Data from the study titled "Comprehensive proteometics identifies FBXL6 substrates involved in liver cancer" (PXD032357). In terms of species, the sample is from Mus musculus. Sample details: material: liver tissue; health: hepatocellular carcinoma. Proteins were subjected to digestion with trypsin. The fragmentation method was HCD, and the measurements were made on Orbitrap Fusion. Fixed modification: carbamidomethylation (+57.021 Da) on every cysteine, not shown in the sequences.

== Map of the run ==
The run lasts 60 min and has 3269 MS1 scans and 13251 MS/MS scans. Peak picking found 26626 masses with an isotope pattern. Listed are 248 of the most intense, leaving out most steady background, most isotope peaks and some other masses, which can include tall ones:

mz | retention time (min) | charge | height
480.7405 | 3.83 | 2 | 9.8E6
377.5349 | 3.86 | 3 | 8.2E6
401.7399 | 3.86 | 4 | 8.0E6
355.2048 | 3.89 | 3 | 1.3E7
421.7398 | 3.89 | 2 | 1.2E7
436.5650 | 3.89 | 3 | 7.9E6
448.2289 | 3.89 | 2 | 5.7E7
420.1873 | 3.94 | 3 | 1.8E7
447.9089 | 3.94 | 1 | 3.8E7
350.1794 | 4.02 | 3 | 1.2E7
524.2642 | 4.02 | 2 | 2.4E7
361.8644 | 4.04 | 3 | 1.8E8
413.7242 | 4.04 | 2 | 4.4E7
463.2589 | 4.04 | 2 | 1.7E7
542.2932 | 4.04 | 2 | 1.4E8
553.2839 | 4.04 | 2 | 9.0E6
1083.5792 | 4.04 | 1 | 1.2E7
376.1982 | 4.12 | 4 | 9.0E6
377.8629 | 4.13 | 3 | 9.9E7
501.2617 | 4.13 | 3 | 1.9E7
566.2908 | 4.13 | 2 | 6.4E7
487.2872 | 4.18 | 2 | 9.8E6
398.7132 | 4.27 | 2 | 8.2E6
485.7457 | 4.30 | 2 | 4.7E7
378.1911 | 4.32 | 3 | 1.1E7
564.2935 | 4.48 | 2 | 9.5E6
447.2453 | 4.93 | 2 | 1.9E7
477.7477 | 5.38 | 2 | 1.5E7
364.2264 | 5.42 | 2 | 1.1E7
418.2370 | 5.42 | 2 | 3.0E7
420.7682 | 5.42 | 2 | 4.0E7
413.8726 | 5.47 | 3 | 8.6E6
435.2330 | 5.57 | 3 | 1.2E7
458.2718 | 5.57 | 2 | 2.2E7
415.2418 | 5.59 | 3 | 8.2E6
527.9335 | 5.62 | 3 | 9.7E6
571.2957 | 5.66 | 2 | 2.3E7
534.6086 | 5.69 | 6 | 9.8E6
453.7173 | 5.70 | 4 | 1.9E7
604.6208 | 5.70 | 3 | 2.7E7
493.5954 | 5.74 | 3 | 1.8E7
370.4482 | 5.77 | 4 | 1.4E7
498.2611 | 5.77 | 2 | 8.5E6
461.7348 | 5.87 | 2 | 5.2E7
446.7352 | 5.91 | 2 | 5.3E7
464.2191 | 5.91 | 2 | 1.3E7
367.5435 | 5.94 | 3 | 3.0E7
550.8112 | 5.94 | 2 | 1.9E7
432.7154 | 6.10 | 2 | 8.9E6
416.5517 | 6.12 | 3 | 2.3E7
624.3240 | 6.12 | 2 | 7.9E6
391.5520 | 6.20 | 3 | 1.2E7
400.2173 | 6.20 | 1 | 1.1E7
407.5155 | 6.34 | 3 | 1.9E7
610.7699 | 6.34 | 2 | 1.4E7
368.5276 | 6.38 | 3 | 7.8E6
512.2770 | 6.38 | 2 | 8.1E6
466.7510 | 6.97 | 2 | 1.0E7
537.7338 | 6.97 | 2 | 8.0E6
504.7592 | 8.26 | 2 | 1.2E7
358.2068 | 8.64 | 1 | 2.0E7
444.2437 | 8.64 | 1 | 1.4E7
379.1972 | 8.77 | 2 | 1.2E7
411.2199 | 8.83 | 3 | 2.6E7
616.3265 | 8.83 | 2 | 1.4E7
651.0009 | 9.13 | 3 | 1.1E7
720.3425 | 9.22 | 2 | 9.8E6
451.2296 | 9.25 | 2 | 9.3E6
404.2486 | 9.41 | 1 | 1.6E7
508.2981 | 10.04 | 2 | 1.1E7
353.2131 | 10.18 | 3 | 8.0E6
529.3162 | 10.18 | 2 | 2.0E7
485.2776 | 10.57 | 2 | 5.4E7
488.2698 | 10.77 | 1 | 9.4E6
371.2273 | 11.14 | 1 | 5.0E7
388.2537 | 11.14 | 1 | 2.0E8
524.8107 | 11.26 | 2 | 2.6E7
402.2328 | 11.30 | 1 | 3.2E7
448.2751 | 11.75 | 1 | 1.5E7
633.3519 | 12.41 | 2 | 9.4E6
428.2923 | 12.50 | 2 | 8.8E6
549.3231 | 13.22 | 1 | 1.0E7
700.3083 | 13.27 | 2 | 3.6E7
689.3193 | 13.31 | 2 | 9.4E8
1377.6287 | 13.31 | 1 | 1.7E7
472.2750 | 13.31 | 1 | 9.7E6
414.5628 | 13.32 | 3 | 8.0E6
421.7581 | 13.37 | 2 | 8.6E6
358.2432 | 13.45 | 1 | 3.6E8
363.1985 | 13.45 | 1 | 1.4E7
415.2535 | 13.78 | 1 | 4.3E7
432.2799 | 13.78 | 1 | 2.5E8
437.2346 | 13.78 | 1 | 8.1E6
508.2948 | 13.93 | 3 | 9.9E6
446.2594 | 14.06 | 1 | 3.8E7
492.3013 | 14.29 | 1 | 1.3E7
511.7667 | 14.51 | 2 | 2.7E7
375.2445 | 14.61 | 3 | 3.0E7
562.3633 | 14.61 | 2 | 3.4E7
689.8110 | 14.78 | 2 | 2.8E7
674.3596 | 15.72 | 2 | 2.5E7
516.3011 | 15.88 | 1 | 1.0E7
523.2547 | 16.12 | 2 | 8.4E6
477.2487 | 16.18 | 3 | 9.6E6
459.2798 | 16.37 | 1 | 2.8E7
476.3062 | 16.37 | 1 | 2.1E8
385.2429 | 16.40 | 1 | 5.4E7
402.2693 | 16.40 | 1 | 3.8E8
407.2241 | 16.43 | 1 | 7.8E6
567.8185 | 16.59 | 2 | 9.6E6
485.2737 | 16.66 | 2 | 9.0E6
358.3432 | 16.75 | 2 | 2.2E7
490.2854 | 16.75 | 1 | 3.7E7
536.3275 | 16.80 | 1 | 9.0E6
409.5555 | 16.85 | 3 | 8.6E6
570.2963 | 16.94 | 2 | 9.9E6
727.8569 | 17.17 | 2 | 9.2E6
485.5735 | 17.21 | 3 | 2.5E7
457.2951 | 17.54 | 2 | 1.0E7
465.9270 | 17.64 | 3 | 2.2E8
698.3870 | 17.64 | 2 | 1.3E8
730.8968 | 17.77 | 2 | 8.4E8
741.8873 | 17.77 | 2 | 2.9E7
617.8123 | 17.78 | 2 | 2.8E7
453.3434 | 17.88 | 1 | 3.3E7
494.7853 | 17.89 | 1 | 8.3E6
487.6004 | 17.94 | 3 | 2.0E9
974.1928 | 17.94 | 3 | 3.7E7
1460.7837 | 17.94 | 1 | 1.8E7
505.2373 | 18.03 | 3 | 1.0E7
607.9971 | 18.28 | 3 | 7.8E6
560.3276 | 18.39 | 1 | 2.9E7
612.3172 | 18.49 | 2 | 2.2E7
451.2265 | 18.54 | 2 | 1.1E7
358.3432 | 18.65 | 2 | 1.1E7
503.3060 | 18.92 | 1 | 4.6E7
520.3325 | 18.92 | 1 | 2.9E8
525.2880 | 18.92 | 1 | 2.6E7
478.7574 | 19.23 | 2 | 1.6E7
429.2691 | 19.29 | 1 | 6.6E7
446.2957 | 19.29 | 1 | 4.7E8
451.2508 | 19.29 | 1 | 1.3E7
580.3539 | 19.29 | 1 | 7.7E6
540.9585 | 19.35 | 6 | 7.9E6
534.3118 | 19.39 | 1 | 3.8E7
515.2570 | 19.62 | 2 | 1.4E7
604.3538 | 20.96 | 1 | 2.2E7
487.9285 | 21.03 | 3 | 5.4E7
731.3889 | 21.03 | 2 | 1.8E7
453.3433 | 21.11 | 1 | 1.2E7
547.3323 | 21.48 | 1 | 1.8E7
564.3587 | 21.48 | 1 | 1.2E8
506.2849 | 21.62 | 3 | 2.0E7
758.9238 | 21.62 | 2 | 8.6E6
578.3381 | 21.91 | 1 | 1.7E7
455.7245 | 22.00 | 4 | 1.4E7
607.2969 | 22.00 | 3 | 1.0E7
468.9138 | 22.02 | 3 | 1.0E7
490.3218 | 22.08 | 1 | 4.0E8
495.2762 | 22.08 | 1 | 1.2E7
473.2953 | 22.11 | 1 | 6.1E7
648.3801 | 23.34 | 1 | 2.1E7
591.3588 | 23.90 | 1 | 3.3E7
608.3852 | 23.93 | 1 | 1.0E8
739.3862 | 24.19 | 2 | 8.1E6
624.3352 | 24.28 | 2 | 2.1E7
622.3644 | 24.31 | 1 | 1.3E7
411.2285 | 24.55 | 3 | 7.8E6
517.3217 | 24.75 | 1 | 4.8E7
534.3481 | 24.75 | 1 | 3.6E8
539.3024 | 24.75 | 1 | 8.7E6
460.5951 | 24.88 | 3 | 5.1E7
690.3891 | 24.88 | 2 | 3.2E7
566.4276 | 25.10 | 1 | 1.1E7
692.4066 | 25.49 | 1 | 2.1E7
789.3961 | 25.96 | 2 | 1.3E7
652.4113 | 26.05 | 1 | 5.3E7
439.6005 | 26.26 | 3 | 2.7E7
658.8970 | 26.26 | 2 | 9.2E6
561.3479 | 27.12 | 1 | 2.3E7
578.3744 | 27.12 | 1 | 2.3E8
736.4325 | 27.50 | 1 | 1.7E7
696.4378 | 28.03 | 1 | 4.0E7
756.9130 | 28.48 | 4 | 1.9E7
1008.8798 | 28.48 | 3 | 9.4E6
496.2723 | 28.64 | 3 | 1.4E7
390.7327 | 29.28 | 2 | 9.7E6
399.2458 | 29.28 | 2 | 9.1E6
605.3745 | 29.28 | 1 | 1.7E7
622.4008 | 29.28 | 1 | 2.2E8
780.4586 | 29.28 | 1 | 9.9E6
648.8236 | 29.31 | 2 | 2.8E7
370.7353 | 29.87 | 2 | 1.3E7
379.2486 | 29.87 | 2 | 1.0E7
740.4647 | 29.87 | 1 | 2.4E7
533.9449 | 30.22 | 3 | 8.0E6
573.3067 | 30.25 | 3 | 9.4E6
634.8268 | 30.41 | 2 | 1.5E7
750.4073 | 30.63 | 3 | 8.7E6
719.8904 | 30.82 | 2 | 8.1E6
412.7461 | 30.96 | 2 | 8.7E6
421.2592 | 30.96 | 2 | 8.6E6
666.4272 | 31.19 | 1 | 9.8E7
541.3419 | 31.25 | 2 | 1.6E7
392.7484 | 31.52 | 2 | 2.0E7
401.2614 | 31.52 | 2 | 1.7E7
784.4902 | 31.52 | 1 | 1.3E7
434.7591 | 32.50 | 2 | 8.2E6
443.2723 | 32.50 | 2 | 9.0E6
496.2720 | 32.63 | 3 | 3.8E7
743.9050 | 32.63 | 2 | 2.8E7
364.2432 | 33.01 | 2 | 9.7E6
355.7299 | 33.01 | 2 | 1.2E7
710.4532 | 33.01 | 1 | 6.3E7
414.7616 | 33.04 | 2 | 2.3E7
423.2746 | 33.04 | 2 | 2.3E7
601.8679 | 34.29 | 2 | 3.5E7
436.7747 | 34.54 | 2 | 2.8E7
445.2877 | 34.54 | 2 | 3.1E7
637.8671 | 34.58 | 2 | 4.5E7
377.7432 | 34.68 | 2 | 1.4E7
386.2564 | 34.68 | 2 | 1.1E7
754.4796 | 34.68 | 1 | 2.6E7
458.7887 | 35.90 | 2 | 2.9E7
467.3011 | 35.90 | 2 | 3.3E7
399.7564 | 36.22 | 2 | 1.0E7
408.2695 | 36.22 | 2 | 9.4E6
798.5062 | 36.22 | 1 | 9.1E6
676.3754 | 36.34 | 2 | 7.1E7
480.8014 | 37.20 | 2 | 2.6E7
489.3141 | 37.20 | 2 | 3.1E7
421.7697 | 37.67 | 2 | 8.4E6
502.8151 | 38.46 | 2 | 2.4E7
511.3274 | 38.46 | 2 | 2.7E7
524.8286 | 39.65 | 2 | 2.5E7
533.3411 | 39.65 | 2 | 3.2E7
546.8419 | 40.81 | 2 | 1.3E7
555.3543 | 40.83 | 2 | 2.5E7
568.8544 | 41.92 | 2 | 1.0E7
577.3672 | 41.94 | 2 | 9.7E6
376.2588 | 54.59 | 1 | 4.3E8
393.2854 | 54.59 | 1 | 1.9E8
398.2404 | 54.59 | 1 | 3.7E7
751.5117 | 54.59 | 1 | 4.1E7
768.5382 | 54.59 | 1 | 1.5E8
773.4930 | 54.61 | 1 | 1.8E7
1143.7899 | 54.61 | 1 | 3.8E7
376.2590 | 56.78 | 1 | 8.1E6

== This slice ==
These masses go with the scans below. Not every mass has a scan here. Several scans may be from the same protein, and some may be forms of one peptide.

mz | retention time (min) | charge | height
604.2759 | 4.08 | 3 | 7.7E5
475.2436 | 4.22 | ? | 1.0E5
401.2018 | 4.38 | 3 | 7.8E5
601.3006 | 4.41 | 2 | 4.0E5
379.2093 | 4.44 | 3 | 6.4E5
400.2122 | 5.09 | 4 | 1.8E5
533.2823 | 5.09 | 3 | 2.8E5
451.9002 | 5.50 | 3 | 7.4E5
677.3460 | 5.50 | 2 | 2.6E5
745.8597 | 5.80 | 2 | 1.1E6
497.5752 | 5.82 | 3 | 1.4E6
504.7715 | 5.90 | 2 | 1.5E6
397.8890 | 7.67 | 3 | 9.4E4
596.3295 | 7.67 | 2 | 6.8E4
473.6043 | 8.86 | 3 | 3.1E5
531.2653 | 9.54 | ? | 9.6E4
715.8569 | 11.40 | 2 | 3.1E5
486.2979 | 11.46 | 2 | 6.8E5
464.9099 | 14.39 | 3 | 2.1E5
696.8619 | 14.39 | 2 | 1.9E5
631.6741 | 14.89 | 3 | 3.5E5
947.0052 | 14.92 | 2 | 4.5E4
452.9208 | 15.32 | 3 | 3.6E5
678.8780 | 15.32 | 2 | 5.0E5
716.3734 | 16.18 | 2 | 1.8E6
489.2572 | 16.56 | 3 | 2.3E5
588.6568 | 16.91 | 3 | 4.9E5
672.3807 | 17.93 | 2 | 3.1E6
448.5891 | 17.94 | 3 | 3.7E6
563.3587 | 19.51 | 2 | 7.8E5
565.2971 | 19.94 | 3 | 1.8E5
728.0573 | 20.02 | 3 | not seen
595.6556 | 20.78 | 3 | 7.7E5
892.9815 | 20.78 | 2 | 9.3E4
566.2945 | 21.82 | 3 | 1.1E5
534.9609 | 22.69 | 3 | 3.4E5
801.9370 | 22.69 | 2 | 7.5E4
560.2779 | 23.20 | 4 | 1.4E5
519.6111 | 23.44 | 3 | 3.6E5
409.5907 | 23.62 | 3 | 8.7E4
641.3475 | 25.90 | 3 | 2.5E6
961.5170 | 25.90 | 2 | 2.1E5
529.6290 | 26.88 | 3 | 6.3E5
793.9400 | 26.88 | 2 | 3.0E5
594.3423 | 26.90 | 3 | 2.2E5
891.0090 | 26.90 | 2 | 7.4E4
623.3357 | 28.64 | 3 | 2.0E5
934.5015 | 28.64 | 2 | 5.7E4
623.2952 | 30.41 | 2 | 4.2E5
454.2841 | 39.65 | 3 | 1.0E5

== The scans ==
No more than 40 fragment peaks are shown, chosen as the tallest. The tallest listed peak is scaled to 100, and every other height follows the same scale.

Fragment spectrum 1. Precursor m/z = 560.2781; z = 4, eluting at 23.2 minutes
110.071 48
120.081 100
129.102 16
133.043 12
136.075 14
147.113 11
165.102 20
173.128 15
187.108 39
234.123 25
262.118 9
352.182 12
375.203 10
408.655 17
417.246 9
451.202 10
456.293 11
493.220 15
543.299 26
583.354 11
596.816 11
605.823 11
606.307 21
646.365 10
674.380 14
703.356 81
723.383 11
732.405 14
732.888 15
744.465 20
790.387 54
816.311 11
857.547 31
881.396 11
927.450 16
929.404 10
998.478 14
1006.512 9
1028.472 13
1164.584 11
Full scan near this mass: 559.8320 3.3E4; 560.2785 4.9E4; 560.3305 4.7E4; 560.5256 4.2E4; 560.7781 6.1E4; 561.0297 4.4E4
Ions assigned: 110.071 immonium H, 120.081 immonium F, 133.043 immonium C(cam), 352.182 y6++, 408.655 b6++, 493.220 y4, 596.816 y11-H2O++, 605.823 y11++, 606.307 y5, 703.356 y6, 790.387 y7, 816.311 b6, 927.450 y8, 929.404 b7, 998.478 y9, 1028.472 b8
Putative peptide: FCQQHDIVIVAHSPLGTCR
Probability: 0.99
Source protein: Aldo-keto reductase family 1 member D1 (Akr1d1, Q8VCX1)

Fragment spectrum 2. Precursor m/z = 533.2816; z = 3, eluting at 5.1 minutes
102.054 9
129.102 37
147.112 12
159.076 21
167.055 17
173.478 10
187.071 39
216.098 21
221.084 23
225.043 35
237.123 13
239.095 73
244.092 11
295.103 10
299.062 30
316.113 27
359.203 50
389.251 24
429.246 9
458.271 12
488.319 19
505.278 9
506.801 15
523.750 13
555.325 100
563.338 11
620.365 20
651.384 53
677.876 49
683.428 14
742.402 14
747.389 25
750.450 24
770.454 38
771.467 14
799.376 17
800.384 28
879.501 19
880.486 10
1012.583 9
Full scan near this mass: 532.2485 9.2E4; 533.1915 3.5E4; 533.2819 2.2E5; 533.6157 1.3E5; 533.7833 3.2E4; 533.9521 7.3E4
Ions assigned: 102.054 immonium E, 216.098 a2, 244.092 b2, 359.203 y3, 458.271 y4, 506.801 y8++, 555.325 y5, 563.338 y9++, 620.365 y10++, 677.876 y11++, 683.428 y6, 742.402 y12++, 770.454 y7, 1012.583 y8
Putative peptide: NEDNLK(gg)SKPVPSR
Probability: 0.99
Source protein: Protein FAM234A (Fam234a, Q8C0Z1)

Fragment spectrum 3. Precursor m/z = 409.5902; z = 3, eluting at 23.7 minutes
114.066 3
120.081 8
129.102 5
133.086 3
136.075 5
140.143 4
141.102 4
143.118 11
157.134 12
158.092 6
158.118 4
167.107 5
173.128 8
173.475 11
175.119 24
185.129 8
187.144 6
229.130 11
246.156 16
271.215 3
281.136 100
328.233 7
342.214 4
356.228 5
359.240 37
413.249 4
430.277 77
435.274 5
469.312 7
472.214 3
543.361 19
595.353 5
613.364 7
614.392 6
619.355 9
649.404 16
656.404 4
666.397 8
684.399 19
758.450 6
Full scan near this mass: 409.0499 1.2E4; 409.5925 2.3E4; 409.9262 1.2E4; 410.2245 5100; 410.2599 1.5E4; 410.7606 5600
Ions assigned: 157.134 internal AL-CO, 158.092 y1-NH3, 175.119 y1, 185.129 internal AL, 229.130 y2-NH3, 246.156 y2, 328.233 a2, 342.214 y3-NH3, 356.228 b2, 359.240 y3, 413.249 y4-NH3, 430.277 y4, 469.312 b3, 543.361 y5, 595.353 b5-H2O, 613.364 b5, 614.392 y6, 656.404 a6, 666.397 b6-H2O, 684.399 b6, 758.450 y8
Putative peptide: K(gg)LLGSALALAR
Probability: 0.99
Source protein: NADPH oxidase 2 (Cybb, Q61093)

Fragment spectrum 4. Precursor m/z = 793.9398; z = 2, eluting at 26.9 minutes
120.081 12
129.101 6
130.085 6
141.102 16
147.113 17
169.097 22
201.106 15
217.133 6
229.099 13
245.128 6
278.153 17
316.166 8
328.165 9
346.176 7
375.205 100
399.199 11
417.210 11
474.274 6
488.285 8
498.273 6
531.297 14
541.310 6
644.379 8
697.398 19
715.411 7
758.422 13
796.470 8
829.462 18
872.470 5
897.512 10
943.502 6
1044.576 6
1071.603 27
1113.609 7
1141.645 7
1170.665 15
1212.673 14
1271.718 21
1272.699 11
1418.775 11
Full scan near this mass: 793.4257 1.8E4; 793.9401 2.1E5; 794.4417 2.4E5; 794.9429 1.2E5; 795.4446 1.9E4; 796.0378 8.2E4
Ions assigned: 120.081 immonium F, 129.101 y1-H2O, 130.085 y1-NH3, 141.102 a2, 147.113 y1, 169.097 b2, 201.106 internal PM-CO, 217.133 internal PF-CO, 229.099 internal PM, 245.128 internal PF, 278.153 y2, 316.166 b3, 328.165 internal PFT-H2O, 346.176 internal PFT, 375.205 y3, 399.199 b4-H2O, 417.210 b4, 474.274 y4, 498.273 b5-H2O, 531.297 y5, 541.310 internal K(gg)NAL, 644.379 y6, 715.411 y7, 758.422 b6, 829.462 y8, 872.470 b7, 943.502 b8, 1071.603 y9, 1113.609 b10, 1170.665 y10, 1212.673 b11, 1271.718 y11, 1418.775 y12
Putative peptide: APFTVK(gg)NALGVPMK
Probability: 0.98
Source protein: Intermembrane lipid transfer protein VPS13C (Vps13c, Q8BX70)

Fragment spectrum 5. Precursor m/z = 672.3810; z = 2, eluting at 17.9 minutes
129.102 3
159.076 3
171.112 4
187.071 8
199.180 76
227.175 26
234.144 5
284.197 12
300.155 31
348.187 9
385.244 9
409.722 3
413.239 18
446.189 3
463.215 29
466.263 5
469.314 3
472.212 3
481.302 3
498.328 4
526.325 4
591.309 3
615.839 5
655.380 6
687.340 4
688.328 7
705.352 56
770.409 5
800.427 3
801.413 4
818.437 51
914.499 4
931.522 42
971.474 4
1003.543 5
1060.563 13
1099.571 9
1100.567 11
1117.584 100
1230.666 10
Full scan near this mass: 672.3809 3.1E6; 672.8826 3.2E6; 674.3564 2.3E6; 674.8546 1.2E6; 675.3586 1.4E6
Ions assigned: 129.102 y1-H2O, 159.076 internal GE-CO, 171.112 internal LG, 187.071 internal GE, 199.180 a2, 227.175 b2, 234.144 y2, 284.197 b3, 300.155 internal LGE, 348.187 y3, 385.244 a4, 409.722 y6++, 413.239 b4, 446.189 y4-NH3, 463.215 y4, 466.263 y7++, 469.314 internal LLK(gg), 472.212 internal K(gg)DN, 498.328 a5, 526.325 b5, 615.839 y10++, 687.340 y5-H2O, 688.328 y5-NH3, 705.352 y5, 800.427 y6-H2O, 801.413 y6-NH3, 818.437 y6, 914.499 y7-NH3, 931.522 y7, 1060.563 y8, 1099.571 y9-H2O, 1100.567 y9-NH3, 1117.584 y9, 1230.666 y10
Putative peptide: LLGELLK(gg)DNSK
Probability: 0.99
Source protein: Transaldolase (Taldo1, Q93092)

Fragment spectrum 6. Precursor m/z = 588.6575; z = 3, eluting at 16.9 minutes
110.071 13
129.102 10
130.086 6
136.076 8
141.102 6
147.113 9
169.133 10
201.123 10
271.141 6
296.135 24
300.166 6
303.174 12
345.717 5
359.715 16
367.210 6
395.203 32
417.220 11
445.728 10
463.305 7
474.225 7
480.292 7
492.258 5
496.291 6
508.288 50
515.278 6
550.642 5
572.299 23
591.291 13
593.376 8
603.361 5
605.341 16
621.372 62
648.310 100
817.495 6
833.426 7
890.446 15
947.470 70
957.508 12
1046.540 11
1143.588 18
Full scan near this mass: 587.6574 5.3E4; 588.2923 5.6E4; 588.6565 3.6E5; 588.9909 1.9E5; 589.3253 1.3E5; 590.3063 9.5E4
Ions assigned: 110.071 immonium H, 129.102 y1-H2O, 130.086 y1-NH3, 147.113 y1, 296.135 b3, 300.166 internal GK(gg), 359.715 b7++, 367.210 a4, 395.203 b4, 445.728 y8++, 463.305 internal HVII, 480.292 a5, 496.291 internal PVGK(gg), 508.288 b5, 572.299 y11++, 591.291 y6, 593.376 a6, 603.361 b6-H2O, 621.372 b6, 648.310 y7, 817.495 b8, 890.446 y8, 947.470 y9, 1046.540 y10, 1143.588 y11
Putative peptide: GTHVIIPVGK(gg)GGSGGWK
Probability: 0.99
Source protein: Protein-glutamine gamma-glutamyltransferase K (Tgm1, Q9JLF6)

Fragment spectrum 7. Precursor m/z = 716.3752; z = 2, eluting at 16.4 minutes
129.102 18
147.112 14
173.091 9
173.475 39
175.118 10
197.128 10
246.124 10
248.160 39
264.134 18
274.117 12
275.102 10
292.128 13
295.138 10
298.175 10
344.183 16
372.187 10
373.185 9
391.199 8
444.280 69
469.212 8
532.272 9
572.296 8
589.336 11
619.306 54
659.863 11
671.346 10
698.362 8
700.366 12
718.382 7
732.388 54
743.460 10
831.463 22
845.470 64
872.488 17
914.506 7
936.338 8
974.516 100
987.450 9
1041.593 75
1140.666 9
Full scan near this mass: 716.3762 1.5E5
Ions assigned: 175.118 y1, 532.272 y4, 619.306 y5, 700.366 b6, 732.388 y6, 845.470 y7, 974.516 y8
Putative peptide: GASK(gg)EILSEVER
Probability: 0.99
Source protein: T-complex protein 1 subunit gamma (Cct3, P80318)

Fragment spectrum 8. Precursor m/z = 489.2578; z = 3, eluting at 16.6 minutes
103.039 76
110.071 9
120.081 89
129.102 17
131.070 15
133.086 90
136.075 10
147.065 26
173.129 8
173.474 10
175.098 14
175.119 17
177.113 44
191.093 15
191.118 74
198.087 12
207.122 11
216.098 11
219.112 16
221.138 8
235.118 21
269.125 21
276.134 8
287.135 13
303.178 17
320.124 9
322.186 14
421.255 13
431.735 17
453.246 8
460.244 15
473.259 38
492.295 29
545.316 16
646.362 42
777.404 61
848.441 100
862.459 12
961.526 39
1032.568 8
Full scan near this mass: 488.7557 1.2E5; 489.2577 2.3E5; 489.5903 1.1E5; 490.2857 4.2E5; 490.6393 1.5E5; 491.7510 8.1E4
Ions assigned: 120.081 immonium F, 175.119 y1, 191.118 a2, 198.087 internal GGT-H2O, 216.098 internal GGT, 219.112 b2, 276.134 b3, 287.135 internal GGTA, 303.178 y3, 545.316 y4, 646.362 y5, 777.404 y6, 848.441 y7, 961.526 y8, 1032.568 y9
Putative peptide: AFGGTALAMTK(gg)GAR
Probability: 0.99
Source protein: Apolipoprotein L 7a (Apol7a, B2RT54)

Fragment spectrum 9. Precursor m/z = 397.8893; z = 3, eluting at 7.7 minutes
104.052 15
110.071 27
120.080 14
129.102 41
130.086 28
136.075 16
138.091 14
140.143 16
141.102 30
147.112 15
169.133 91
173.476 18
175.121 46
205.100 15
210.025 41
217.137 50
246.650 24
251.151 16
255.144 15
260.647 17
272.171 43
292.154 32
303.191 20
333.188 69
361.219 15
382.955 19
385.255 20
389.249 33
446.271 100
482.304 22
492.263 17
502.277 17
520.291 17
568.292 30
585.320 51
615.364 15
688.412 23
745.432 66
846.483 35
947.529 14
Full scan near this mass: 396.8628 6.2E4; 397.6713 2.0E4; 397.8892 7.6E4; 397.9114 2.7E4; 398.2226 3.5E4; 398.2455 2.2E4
Ions assigned: 104.052 immonium M, 175.121 y1, 217.137 a2, 333.188 y3, 446.271 y4, 688.412 y5, 745.432 y6, 846.483 y7, 947.529 y8
Putative peptide: LMTTGK(gg)ISAR
Probability: 0.99
Source protein: Apolipoprotein L 7a (Apol7a, B2RT54)

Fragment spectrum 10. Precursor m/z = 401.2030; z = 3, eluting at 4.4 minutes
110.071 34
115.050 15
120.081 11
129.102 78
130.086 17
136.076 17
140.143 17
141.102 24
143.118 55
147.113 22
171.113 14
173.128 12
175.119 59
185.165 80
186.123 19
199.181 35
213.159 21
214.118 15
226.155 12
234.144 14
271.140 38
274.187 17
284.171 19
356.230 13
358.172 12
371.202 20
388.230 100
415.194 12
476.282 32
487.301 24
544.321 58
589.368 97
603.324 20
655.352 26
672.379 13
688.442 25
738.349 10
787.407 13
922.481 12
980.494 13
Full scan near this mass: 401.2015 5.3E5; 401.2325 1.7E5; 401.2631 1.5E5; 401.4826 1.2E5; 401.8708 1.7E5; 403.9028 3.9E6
Ions assigned: 175.119 y1, 271.140 internal GVN, 274.187 y2, 371.202 y3-NH3, 388.230 y3, 415.194 b3, 487.301 y4, 544.321 y5, 655.352 y6-NH3, 672.379 y6, 787.407 y7
Putative peptide: DGK(gg)DQGVNVR
Probability: 0.99
Source protein: Epsin-1 (Epn1, Q80VP1) (or a close relative)

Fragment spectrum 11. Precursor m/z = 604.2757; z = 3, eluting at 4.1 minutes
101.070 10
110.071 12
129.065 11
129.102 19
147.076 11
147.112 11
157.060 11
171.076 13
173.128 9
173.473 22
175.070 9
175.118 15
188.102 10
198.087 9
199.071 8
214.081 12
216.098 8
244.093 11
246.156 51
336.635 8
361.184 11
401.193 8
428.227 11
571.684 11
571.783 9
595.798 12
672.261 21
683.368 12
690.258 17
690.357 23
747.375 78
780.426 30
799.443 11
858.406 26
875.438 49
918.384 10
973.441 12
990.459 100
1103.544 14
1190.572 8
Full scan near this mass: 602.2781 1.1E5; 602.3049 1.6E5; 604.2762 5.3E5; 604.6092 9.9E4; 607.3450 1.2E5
Ions assigned: 101.070 a1, 147.076 internal SS-CO, 157.060 internal SS-H2O, 175.070 internal SS, 175.118 y1, 188.102 a2, 198.087 b2-H2O, 199.071 b2-NH3, 216.098 b2, 244.093 internal DQ, 246.156 y2, 361.184 y3, 595.798 y10++, 690.258 b8-H2O, 690.357 y5, 747.375 y6, 858.406 y7-NH3, 875.438 y7, 918.384 b10-H2O, 973.441 y8-NH3, 990.459 y8, 1103.544 y9, 1190.572 y10
Putative peptide: QSSSSGSSIDQGSK(gg)DAR
Probability: 0.99
Source protein: Spartin (Spart, Q8R1X6)

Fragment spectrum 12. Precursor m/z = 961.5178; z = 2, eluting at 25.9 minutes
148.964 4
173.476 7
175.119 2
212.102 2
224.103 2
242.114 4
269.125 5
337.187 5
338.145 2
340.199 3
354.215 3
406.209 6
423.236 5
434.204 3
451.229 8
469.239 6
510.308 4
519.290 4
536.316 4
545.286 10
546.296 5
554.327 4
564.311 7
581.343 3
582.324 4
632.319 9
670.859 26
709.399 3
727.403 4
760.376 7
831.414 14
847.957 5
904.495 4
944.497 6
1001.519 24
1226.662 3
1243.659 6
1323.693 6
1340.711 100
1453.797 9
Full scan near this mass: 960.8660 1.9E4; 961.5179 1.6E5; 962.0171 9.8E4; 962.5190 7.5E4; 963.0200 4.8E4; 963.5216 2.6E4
Ions assigned: 175.119 y1, 212.102 internal GGP, 224.103 internal PGS-H2O, 242.114 internal PGS, 269.125 internal GGPG, 340.199 internal PK(gg), 451.229 b6-H2O, 469.239 b6, 545.286 y4, 554.327 a7, 564.311 b7-H2O, 581.343 internal PK(gg)GLA, 582.324 b7, 632.319 y5, 670.859 y11++, 709.399 internal PK(gg)GLAQ, 727.403 y12++, 760.376 y6, 831.414 y7, 847.957 y15++, 904.495 b9-NH3, 944.497 y8, 1001.519 y9, 1243.659 y10, 1323.693 y11-NH3, 1340.711 y11, 1453.797 y12
Putative peptide: LGGPGSLPK(gg)GLAQSPLCR
Probability: 0.99
Source protein: Leucine-rich repeat-containing protein 58 (Lrrc58, Q3UGP9)

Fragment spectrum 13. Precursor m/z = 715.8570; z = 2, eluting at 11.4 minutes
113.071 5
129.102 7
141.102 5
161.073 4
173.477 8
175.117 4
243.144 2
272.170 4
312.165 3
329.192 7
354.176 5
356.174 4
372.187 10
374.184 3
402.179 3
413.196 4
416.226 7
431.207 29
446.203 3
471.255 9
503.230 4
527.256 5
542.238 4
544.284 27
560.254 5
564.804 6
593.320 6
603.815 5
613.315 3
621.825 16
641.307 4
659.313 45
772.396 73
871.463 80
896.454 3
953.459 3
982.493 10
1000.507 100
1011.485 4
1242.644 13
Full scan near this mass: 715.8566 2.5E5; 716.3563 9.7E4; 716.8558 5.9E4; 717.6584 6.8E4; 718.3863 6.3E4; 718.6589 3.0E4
Ions assigned: 161.073 a2, 175.117 y1, 272.170 y2, 312.165 y3-NH3, 329.192 y3, 354.176 internal K(gg)E-H2O, 372.187 internal K(gg)E, 374.184 internal MK(gg), 413.196 b3-H2O, 416.226 y4, 431.207 b3, 471.255 internal K(gg)EV, 503.230 internal MK(gg)E, 527.256 y5-NH3, 542.238 b4-H2O, 544.284 y5, 560.254 b4, 613.315 y10-NH3++, 621.825 y10++, 641.307 b5-H2O, 659.313 b5, 772.396 b6, 871.463 y8, 982.493 y9-H2O, 1000.507 y9, 1242.644 y10
Putative peptide: GMK(gg)EVLDQSGPR
Probability: 0.99
Source protein: Apolipoprotein L 7a (Apol7a, B2RT54)

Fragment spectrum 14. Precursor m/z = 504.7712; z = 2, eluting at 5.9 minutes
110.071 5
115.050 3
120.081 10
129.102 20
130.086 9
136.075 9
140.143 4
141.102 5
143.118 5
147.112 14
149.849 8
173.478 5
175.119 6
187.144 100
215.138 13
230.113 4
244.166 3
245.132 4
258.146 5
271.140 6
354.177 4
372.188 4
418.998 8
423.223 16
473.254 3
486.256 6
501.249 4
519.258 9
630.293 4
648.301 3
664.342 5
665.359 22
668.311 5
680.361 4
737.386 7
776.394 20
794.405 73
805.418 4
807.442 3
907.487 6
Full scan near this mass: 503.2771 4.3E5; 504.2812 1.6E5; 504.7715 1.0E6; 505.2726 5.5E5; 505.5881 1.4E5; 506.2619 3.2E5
Ions assigned: 120.081 immonium F, 129.102 y1-H2O, 130.086 y1-NH3, 147.112 y1, 187.144 a2, 215.138 b2, 258.146 y2-H2O, 354.177 internal EK(gg)-H2O, 372.188 internal EK(gg), 423.223 y3, 501.249 internal EK(gg)F-H2O, 519.258 internal EK(gg)F, 648.301 internal EK(gg)FE, 665.359 y4, 776.394 y5-H2O, 794.405 y5, 907.487 y6
Putative peptide: TIEK(gg)FEK
Probability: 0.99
Source protein: Elongation factor 1-alpha 1 (Eef1a1, P10126) (or a close relative)

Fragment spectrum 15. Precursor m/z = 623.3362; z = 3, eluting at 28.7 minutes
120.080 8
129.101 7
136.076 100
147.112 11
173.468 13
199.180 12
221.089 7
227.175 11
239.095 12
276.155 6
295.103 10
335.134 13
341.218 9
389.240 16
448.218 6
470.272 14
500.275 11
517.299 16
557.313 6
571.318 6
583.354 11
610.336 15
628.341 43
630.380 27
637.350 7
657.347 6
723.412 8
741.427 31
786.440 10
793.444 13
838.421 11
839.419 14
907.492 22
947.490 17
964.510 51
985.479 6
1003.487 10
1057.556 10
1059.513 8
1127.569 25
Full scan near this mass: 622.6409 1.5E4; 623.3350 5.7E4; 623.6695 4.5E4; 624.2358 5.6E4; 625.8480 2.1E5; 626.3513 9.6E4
Ions assigned: 129.101 y1-H2O, 136.076 immonium Y, 147.112 y1, 199.180 internal LI-CO, 227.175 internal LI, 276.155 y2, 335.134 internal YGN, 341.218 internal GGLI, 389.240 y3, 448.218 internal IYGN, 470.272 internal K(gg)GGL, 500.275 y4-NH3, 517.299 y4, 610.336 b6-H2O, 628.341 b6, 630.380 y5, 723.412 b7-H2O, 741.427 b7, 793.444 y6, 907.492 y7, 947.490 y8-NH3, 964.510 y8, 1057.556 b10-H2O, 1127.569 y9
Putative peptide: ASK(gg)GGLIYGNYLQLEK
Probability: 0.99
Source protein: Tryptophan 2,3-dioxygenase (Tdo2, P48776)

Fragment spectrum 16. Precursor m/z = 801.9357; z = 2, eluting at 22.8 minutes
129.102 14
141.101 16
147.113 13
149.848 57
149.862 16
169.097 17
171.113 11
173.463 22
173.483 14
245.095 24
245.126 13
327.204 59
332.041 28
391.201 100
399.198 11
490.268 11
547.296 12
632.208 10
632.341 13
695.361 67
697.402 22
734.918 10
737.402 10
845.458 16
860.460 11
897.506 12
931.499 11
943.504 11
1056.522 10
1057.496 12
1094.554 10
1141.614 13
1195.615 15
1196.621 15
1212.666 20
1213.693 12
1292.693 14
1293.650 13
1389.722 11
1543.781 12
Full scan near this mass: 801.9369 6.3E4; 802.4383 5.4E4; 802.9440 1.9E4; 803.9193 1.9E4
Compared with scan 4, the neutral mass is about 15.99 Da heavier. The peaks in common include scan 4's b2, b8, b11 and y1. Moved by the same mass: scan 4's y3 to 391.201, y4 to 490.268, y5 to 547.296, y8 to 845.458.
Ions assigned: 129.102 y1-H2O, 141.101 a2, 147.113 y1, 169.097 b2, 327.204 y3-CH4SO, 391.201 y3, 399.198 b4-H2O, 490.268 y4, 547.296 y5, 845.458 y8, 943.504 b8, 1212.666 b11, 1292.693 b12-NH3
Putative peptide: APFTVK(gg)NALGVPM(ox)K
Probability: 0.99
Source protein: Intermembrane lipid transfer protein VPS13C (Vps13c, Q8BX70)

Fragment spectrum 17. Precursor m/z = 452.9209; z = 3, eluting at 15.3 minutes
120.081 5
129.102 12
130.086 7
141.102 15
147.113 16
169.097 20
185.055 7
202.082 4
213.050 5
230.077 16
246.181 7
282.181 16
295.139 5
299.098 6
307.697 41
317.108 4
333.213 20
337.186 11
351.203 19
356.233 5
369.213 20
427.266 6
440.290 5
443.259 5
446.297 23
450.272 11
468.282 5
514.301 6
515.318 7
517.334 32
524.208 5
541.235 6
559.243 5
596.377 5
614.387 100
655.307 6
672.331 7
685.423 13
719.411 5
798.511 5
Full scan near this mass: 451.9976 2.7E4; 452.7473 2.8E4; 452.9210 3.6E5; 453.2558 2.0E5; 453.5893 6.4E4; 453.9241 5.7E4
Ions assigned: 129.102 y1-H2O, 130.086 y1-NH3, 141.102 internal AP-CO, 147.113 y1, 169.097 internal AP, 202.082 a2, 213.050 b2-NH3, 230.077 b2, 246.181 y2, 282.181 internal LAP, 299.098 b3-H2O, 307.697 y6++, 317.108 b3, 333.213 y3, 369.213 internal PALS, 427.266 internal K(gg)LA, 443.259 internal SK(gg)L, 446.297 y4, 468.282 internal PALSV, 514.301 internal SK(gg)LA, 517.334 y5, 541.235 b4-H2O, 559.243 b4, 596.377 y6-H2O, 614.387 y6, 655.307 b5-NH3, 672.331 b5, 685.423 y7, 798.511 y8
Putative peptide: DNSK(gg)LAPALSVK
Probability: 0.99
Source protein: Transaldolase (Taldo1, Q93092)

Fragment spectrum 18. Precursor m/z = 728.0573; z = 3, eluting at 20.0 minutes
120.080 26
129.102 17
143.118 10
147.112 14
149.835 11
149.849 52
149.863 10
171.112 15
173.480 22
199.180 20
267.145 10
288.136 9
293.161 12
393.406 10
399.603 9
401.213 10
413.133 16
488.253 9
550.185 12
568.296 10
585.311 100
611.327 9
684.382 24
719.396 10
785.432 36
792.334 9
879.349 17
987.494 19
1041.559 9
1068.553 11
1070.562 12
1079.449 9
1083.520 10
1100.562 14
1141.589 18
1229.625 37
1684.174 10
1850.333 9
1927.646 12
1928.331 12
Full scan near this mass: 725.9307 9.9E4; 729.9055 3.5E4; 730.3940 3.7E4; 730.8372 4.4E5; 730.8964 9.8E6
Ions assigned: 143.118 a2, 171.112 b2, 293.161 y6++, 401.213 internal ASK(gg), 488.253 y5, 585.311 y6, 684.382 y7, 785.432 y8, 1041.559 b9, 1070.562 y11, 1141.589 y12
Putative peptide: VAASK(gg)LTQQAGDLTVPAGGQR
Probability: 0.90
Source protein: Arfaptin-1 (Arfip1, G5E8V9)

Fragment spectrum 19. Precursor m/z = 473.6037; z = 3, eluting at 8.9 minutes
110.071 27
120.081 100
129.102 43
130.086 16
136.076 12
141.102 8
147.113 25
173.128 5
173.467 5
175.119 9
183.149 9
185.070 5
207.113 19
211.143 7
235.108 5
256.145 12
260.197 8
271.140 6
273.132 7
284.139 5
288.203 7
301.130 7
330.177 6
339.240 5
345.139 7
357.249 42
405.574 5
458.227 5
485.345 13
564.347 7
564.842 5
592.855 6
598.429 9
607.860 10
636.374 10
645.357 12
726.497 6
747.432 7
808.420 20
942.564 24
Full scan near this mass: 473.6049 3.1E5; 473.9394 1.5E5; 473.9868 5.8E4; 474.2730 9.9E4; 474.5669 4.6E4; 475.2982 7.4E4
Ions assigned: 120.081 immonium F, 129.102 y1-H2O, 130.086 y1-NH3, 147.113 y1, 183.149 internal PL-CO, 207.113 a2, 211.143 internal PL, 235.108 b2, 260.197 y2, 330.177 internal SK(gg), 339.240 y3-H2O, 345.139 internal SEQ, 357.249 y3, 458.227 internal SEQL, 485.345 y4, 592.855 y9++, 598.429 y5, 636.374 y10++, 726.497 y6, 942.564 y8
Putative peptide: FSK(gg)SEQLKPLK
Probability: 0.99
Source protein: Ephrin type-A receptor 2 (Epha2, Q03145)

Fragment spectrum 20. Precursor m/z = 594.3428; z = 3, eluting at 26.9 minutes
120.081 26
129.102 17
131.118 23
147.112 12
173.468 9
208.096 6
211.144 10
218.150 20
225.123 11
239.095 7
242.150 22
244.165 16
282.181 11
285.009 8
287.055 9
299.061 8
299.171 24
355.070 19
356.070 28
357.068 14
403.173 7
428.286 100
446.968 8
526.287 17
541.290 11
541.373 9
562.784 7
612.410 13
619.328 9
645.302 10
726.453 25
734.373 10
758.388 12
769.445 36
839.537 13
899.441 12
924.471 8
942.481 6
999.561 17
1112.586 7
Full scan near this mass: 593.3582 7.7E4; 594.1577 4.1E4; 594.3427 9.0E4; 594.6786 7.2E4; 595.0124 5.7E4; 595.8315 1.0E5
Ions assigned: 129.102 y1-H2O, 147.112 y1, 211.144 internal IP, 218.150 y2, 225.123 b2-NH3, 242.150 b2, 282.181 internal AIP, 299.171 b3, 403.173 internal K(gg)C, 428.286 y4, 541.373 y5, 612.410 y6, 726.453 y7, 839.537 y8, 924.471 b7-H2O, 942.481 b7, 999.561 y9
Putative peptide: LQGIQK(gg)CINAIPLAK
Probability: 0.99
Source protein: Apolipoprotein L 7a (Apol7a, B2RT54)

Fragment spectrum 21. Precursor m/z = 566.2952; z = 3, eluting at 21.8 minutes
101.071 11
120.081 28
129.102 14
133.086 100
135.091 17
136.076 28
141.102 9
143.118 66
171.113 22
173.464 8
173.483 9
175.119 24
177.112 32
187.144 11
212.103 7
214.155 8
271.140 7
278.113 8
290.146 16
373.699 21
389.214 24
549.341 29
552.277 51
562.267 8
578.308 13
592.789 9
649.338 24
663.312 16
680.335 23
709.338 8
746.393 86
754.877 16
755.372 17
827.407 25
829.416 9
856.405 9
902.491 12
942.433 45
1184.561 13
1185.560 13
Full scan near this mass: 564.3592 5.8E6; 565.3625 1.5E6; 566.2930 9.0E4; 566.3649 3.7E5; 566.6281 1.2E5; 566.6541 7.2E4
Ions assigned: 101.071 immonium Q, 120.081 immonium F, 136.076 immonium Y, 143.118 a2, 171.113 b2, 175.119 y1, 290.146 y2, 389.214 y3, 552.277 y4, 592.789 y8++, 649.338 y9++, 663.312 y5-NH3, 680.335 y5, 754.877 y11-H2O++, 755.372 y11-NH3++, 827.407 y6, 942.433 y7, 1184.561 y8, 1185.560 y8 iso1
Putative peptide: AVQTLK(gg)DFQYVDR
Probability: 0.99
Source protein: Epsin-1 (Epn1, Q80VP1)

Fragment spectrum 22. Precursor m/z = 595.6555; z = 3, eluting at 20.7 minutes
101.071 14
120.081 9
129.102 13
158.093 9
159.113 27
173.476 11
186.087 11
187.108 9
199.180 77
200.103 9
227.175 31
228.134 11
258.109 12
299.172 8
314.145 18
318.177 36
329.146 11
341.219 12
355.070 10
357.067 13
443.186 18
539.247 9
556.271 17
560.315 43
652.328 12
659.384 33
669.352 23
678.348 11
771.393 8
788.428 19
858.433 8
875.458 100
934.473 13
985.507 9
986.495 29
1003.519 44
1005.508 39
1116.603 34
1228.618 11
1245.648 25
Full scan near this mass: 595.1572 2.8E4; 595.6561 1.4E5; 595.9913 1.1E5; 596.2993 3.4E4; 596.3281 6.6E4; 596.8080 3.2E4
Ions assigned: 101.071 immonium Q, 129.102 y1-H2O, 158.093 internal NA-CO, 186.087 internal NA, 199.180 a2, 200.103 internal AQ, 227.175 b2, 228.134 internal LN, 258.109 internal QE, 299.172 internal LNA, 314.145 internal NAQ, 318.177 y3, 329.146 internal AQE, 341.219 b3, 443.186 internal NAQE, 560.315 y4, 652.328 b6-NH3, 659.384 y5, 669.352 b6, 678.348 y11-H2O++, 771.393 y6-NH3, 788.428 y6, 858.433 y7-NH3, 875.458 y7, 985.507 y8-H2O, 986.495 y8-NH3, 1003.519 y8, 1116.603 y9, 1228.618 y10-NH3, 1245.648 y10
Putative peptide: ILNAQELQSEVK(gg)GNK
Probability: 0.99
Source protein: Tryptophan 2,3-dioxygenase (Tdo2, P48776)

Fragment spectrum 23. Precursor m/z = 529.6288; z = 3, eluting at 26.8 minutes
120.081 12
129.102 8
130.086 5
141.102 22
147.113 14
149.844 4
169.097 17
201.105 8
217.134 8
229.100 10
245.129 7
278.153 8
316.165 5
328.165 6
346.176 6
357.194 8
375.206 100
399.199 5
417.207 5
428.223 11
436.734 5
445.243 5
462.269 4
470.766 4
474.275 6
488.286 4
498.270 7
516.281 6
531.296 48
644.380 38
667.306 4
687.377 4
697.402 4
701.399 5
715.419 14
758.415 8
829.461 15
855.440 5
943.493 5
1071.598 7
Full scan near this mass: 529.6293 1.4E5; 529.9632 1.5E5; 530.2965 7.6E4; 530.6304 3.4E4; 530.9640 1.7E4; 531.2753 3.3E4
The same neutral mass as scan 4, at another charge and at about the same time. The peaks in common include scan 4's y2, y3, y4, y5, y6, y7, y8 and y9.
Ions assigned: 120.081 immonium F, 129.102 y1-H2O, 130.086 y1-NH3, 141.102 a2, 147.113 y1, 169.097 b2, 201.105 internal PM-CO, 217.134 internal PF-CO, 229.100 internal PM, 245.129 internal PF, 278.153 y2, 316.165 b3, 328.165 internal PFT-H2O, 346.176 internal PFT, 357.194 y3-H2O, 375.206 y3, 399.199 b4-H2O, 428.223 b7-NH3++, 436.734 b7++, 445.243 internal PFTV, 474.275 y4, 488.286 a5, 498.270 b5-H2O, 516.281 b5, 531.296 y5, 644.380 y6, 715.419 y7, 758.415 b6, 829.461 y8, 855.440 b7-NH3, 943.493 b8, 1071.598 y9
Putative peptide: APFTVK(gg)NALGVPMK
Probability: 0.99
Source protein: Intermembrane lipid transfer protein VPS13C (Vps13c, Q8BX70)

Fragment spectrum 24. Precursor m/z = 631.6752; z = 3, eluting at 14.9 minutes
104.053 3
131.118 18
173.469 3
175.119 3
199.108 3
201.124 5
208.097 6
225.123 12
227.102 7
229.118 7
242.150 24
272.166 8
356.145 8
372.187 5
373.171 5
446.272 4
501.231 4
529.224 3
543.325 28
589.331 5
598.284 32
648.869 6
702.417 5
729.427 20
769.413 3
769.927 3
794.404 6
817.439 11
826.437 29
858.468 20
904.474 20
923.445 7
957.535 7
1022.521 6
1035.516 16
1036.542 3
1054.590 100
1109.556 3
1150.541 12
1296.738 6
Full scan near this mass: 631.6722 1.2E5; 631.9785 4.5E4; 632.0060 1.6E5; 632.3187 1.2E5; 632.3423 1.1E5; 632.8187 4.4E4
Ions assigned: 175.119 y1, 199.108 internal PE-CO, 201.124 internal VT, 225.123 b2-NH3, 227.102 internal PE, 229.118 internal VE, 242.150 b2, 272.166 y5++, 356.145 internal PEE, 372.187 internal EK(gg), 446.272 y4, 501.231 internal EEK(gg), 543.325 y5, 598.284 internal PEEK(gg), 648.869 y11++, 729.427 y7, 794.404 internal PEEK(gg)PV, 817.439 y14-H2O++, 826.437 y14++, 858.468 y8, 957.535 y9, 1054.590 y10, 1296.738 y11
Putative peptide: IQPEEK(gg)PVEVSPAVTR
Probability: 0.99
Source protein: Spartin (Spart, Q8R1X6)

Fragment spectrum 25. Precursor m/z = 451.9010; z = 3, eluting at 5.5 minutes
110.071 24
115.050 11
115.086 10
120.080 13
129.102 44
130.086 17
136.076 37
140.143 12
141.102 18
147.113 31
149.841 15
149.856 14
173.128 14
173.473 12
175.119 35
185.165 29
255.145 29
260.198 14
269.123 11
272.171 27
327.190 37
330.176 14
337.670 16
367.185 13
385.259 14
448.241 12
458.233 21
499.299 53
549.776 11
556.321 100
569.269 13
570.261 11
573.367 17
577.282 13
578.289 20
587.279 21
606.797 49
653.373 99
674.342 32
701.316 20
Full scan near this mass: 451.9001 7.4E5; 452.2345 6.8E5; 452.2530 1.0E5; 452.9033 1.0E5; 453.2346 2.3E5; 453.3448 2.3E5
Ions assigned: 175.119 y1, 255.145 y2-NH3, 269.123 internal NPG, 272.171 y2, 327.190 y6++, 330.176 b2, 385.259 y3, 458.233 b3, 499.299 y4, 556.321 y5, 569.269 b4-H2O, 587.279 b4, 653.373 y6, 701.316 b5
Putative peptide: K(gg)SQENPGNLPR
Probability: 0.99
Source protein: Protein FAM234A (Fam234a, Q8C0Z1)

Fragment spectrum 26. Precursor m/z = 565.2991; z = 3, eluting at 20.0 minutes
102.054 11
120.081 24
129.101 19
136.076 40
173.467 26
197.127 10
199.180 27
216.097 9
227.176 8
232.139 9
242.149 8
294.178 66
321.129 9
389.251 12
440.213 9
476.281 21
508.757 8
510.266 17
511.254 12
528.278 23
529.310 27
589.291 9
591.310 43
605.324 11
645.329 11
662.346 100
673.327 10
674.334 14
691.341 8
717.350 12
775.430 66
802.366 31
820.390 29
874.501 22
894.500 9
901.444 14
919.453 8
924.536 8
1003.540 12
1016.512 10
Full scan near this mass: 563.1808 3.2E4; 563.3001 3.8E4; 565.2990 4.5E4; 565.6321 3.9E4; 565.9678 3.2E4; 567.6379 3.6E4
Ions assigned: 102.054 immonium E, 129.101 y1-H2O, 136.076 immonium Y, 216.097 internal SQ, 242.149 b2, 389.251 y2, 440.213 b4-NH3, 476.281 y3, 510.266 b5-H2O, 511.254 b5-NH3, 528.278 b5, 591.310 y4, 662.346 y5, 673.327 b6-H2O, 691.341 b6, 775.430 y6, 802.366 b7-H2O, 820.390 b7, 874.501 y7, 901.444 b8-H2O, 919.453 b8, 1003.540 y8
Putative peptide: QISQAYEVLADSK(gg)K
Probability: 0.99
Source protein: DnaJ homolog subfamily A member 1 (Dnaja1, P63037)

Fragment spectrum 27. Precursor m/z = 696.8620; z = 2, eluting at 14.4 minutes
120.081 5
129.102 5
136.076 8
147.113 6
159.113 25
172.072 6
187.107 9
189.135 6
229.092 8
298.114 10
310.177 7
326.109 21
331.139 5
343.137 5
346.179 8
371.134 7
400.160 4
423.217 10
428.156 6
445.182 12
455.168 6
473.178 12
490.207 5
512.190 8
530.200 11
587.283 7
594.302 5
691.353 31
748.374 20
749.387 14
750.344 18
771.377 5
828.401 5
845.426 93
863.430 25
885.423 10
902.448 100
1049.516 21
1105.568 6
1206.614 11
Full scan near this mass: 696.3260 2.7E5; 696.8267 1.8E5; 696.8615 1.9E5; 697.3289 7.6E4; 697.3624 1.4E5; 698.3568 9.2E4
Ions assigned: 129.102 y1-H2O, 136.076 immonium Y, 147.113 y1, 159.113 a2, 187.107 b2, 310.177 y2, 587.283 y4, 750.344 y5, 863.430 y6, 1105.568 y7, 1206.614 y8
Putative peptide: SVTK(gg)IYNYYK
Probability: 0.99
Source protein: Transaldolase (Taldo1, Q93092)

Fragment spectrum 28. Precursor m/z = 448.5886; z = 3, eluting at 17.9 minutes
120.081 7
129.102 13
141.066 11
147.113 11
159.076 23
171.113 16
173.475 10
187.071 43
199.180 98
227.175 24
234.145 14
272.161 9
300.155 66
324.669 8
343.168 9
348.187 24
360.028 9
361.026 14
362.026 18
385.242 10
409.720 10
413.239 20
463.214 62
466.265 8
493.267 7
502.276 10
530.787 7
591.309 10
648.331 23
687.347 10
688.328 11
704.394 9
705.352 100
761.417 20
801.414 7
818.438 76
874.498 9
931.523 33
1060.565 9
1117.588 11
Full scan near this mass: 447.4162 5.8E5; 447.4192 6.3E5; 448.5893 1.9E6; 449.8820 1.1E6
Same neutral mass as scan 5, in a different charge state and at about the same time. The peaks in common include scan 5's y4, y5, y6, y6++, y7, y7++, y8 and y9.
Ions assigned: 129.102 y1-H2O, 147.113 y1, 159.076 internal GE-CO, 171.113 internal LG, 187.071 internal GE, 199.180 a2, 227.175 b2, 234.145 y2, 300.155 internal LGE, 348.187 y3, 385.242 a4, 409.720 y6++, 413.239 b4, 463.214 y4, 466.265 y7++, 530.787 y8++, 687.347 y5-H2O, 688.328 y5-NH3, 705.352 y5, 801.414 y6-NH3, 818.438 y6, 931.523 y7, 1060.565 y8, 1117.588 y9
Putative peptide: LLGELLK(gg)DNSK
Probability: 0.99
Source protein: Transaldolase (Taldo1, Q93092)

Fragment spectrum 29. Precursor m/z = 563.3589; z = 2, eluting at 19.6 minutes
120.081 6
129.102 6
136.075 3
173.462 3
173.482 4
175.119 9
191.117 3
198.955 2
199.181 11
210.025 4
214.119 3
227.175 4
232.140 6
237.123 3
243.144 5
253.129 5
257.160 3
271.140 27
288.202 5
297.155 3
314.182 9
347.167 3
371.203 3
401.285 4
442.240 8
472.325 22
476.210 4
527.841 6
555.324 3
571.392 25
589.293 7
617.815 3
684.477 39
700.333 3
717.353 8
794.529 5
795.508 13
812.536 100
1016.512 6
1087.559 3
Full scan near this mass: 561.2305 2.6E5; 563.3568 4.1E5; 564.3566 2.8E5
Ions assigned: 175.119 y1, 199.181 internal LL-CO, 227.175 internal LL, 288.202 y2, 297.155 b2-NH3, 314.182 b2, 371.203 internal K(gg)Q, 401.285 y3, 442.240 b3, 472.325 y4, 527.841 y8++, 555.324 b4, 571.392 y5, 684.477 y6, 795.508 y7-NH3, 812.536 y7
Putative peptide: AK(gg)QLVALLR
Probability: 0.99
Source protein: Epsin-1 (Epn1, Q80VP1)

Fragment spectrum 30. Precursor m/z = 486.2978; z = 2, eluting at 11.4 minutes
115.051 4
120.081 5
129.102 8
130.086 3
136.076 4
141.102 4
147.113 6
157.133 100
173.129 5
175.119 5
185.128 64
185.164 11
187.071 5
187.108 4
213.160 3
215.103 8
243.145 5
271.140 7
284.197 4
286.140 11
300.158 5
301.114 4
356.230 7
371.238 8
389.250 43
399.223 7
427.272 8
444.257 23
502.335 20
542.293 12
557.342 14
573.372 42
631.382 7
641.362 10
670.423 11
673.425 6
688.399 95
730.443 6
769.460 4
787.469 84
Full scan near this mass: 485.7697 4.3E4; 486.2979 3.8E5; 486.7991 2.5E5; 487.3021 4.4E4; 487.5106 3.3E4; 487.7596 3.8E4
Ions assigned: 129.102 y1-H2O, 130.086 y1-NH3, 147.113 y1, 157.133 a2, 185.128 b2, 185.164 internal LV-CO, 187.071 internal DA, 187.108 internal VD-CO, 213.160 internal LV, 215.103 internal VD, 284.197 b3, 286.140 internal VDA, 300.158 internal DAL, 356.230 internal LK(gg), 371.238 y2-H2O, 389.250 y2, 399.223 b4, 502.335 y3, 542.293 internal DALK(gg), 573.372 y4, 688.399 y5, 769.460 y6-H2O, 787.469 y6
Putative peptide: ALVDALK(gg)K
Probability: 0.99
Source protein: Antiviral innate immune response receptor RIG-I (Rigi, Q6Q899)

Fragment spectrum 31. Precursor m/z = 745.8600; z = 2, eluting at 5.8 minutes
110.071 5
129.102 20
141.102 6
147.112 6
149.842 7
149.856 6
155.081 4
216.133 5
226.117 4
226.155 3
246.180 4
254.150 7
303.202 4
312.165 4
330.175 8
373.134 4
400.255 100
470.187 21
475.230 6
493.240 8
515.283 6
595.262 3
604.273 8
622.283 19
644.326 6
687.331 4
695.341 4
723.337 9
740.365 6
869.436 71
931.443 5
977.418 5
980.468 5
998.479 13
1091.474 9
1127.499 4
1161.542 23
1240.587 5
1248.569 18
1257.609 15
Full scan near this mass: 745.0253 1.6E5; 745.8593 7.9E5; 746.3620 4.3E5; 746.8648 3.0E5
Ions assigned: 129.102 y1-H2O, 147.112 y1, 155.081 internal PG, 226.117 internal PQ, 246.180 y2, 254.150 internal PGV, 303.202 y3, 312.165 b2-H2O, 330.175 b2, 373.134 internal QED, 400.255 y4, 470.187 internal PQED, 475.230 b3-H2O, 493.240 b3, 515.283 y5, 604.273 b4-H2O, 622.283 b4, 644.326 y6, 869.436 y8, 980.468 y9-H2O, 998.479 y9, 1091.474 b8, 1161.542 y10, 1248.569 y11
Putative peptide: K(gg)SYEPQEDPGVK
Probability: 0.99
Source protein: Transaldolase (Taldo1, Q93092)

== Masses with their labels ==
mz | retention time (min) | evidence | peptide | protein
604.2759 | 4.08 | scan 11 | QSSSSGSSIDQGSK(gg)DAR | Spart
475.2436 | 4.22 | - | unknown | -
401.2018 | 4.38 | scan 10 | DGK(gg)DQGVNVR | Epn1 (or a close relative)
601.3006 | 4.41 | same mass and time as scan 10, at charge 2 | DGK(gg)DQGVNVR | Epn1 (or a close relative)
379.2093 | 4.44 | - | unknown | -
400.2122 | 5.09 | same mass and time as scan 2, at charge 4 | NEDNLK(gg)SKPVPSR | Fam234a
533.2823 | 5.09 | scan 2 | NEDNLK(gg)SKPVPSR | Fam234a
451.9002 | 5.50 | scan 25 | K(gg)SQENPGNLPR | Fam234a
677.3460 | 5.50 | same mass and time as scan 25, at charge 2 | K(gg)SQENPGNLPR | Fam234a
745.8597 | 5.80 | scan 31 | K(gg)SYEPQEDPGVK | Taldo1
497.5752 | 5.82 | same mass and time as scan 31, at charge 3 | K(gg)SYEPQEDPGVK | Taldo1
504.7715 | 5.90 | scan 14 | TIEK(gg)FEK | Eef1a1 (or a close relative)
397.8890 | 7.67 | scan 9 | LMTTGK(gg)ISAR | Apol7a
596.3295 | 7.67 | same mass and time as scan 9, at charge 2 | LMTTGK(gg)ISAR | Apol7a
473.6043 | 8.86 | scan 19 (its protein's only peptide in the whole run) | FSK(gg)SEQLKPLK | Epha2 (rests on one peptide)
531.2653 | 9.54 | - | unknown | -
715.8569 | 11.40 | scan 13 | GMK(gg)EVLDQSGPR | Apol7a
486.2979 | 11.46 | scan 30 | ALVDALK(gg)K | Rigi
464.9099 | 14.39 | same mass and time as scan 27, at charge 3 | SVTK(gg)IYNYYK | Taldo1
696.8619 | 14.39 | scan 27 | SVTK(gg)IYNYYK | Taldo1
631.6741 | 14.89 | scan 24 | IQPEEK(gg)PVEVSPAVTR | Spart
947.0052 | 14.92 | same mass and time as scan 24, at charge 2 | IQPEEK(gg)PVEVSPAVTR | Spart
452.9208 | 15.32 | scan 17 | DNSK(gg)LAPALSVK | Taldo1
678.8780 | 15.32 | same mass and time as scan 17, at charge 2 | DNSK(gg)LAPALSVK | Taldo1
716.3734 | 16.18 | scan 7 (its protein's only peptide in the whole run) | GASK(gg)EILSEVER | Cct3 (rests on one peptide)
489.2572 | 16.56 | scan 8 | AFGGTALAMTK(gg)GAR | Apol7a
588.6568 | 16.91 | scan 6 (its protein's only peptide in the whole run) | GTHVIIPVGK(gg)GGSGGWK | Tgm1 (rests on one peptide)
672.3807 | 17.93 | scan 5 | LLGELLK(gg)DNSK | Taldo1
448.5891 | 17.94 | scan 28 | LLGELLK(gg)DNSK | Taldo1
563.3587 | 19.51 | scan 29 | AK(gg)QLVALLR | Epn1
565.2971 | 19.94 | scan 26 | QISQAYEVLADSK(gg)K | Dnaja1
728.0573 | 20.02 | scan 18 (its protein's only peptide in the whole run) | VAASK(gg)LTQQAGDLTVPAGGQR | Arfip1 (rests on one peptide)
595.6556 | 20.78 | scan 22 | ILNAQELQSEVK(gg)GNK | Tdo2
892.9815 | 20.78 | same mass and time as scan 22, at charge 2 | ILNAQELQSEVK(gg)GNK | Tdo2
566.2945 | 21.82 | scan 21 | AVQTLK(gg)DFQYVDR | Epn1
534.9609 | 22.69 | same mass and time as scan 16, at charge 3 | APFTVK(gg)NALGVPM(ox)K | Vps13c
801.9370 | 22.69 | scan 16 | APFTVK(gg)NALGVPM(ox)K | Vps13c
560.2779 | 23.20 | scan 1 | FCQQHDIVIVAHSPLGTCR | Akr1d1
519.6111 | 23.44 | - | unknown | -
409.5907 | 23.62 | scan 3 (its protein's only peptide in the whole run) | K(gg)LLGSALALAR | Cybb (rests on one peptide)
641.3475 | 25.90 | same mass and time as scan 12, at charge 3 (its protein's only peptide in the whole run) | LGGPGSLPK(gg)GLAQSPLCR | Lrrc58 (rests on one peptide)
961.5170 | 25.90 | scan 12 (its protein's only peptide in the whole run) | LGGPGSLPK(gg)GLAQSPLCR | Lrrc58 (rests on one peptide)
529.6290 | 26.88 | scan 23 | APFTVK(gg)NALGVPMK | Vps13c
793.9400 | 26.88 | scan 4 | APFTVK(gg)NALGVPMK | Vps13c
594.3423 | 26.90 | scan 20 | LQGIQK(gg)CINAIPLAK | Apol7a
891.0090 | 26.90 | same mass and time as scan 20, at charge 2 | LQGIQK(gg)CINAIPLAK | Apol7a
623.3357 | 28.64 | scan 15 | ASK(gg)GGLIYGNYLQLEK | Tdo2
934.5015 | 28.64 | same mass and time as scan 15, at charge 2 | ASK(gg)GGLIYGNYLQLEK | Tdo2
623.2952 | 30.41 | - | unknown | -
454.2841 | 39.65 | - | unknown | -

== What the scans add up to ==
- Scans 2 and 25: 2 peptides of Protein FAM234A (Fam234a, Q8C0Z1). These scans cover residues 20-43 of its 555 residues.
- Scans 5, 17, 27, 28 and 31: 4 peptides of Transaldolase (Taldo1, Q93092). These scans cover residues 204-225 and 259-277 of its 337 residues.
- Scans 8, 9, 13 and 20: 4 peptides of Apolipoprotein L 7a (Apol7a, B2RT54). These scans cover residues 279-290, 302-316, 328-337 and 345-358 of its 418 residues.
- Scans 10, 21 and 29: 3 peptides of Epsin-1 (Epn1, Q80VP1). These scans cover residues 102-124 and 127-135 of its 575 residues. 1 of the peptides could also come from a close relative.
- Scans 11 and 24: 2 peptides of Spartin (Spart, Q8R1X6). These scans cover residues 369-385 and 464-479 of its 671 residues.
- Scans 15 and 22: 2 peptides of Tryptophan 2,3-dioxygenase (Tdo2, P48776). These scans cover residues 35-65 of its 406 residues.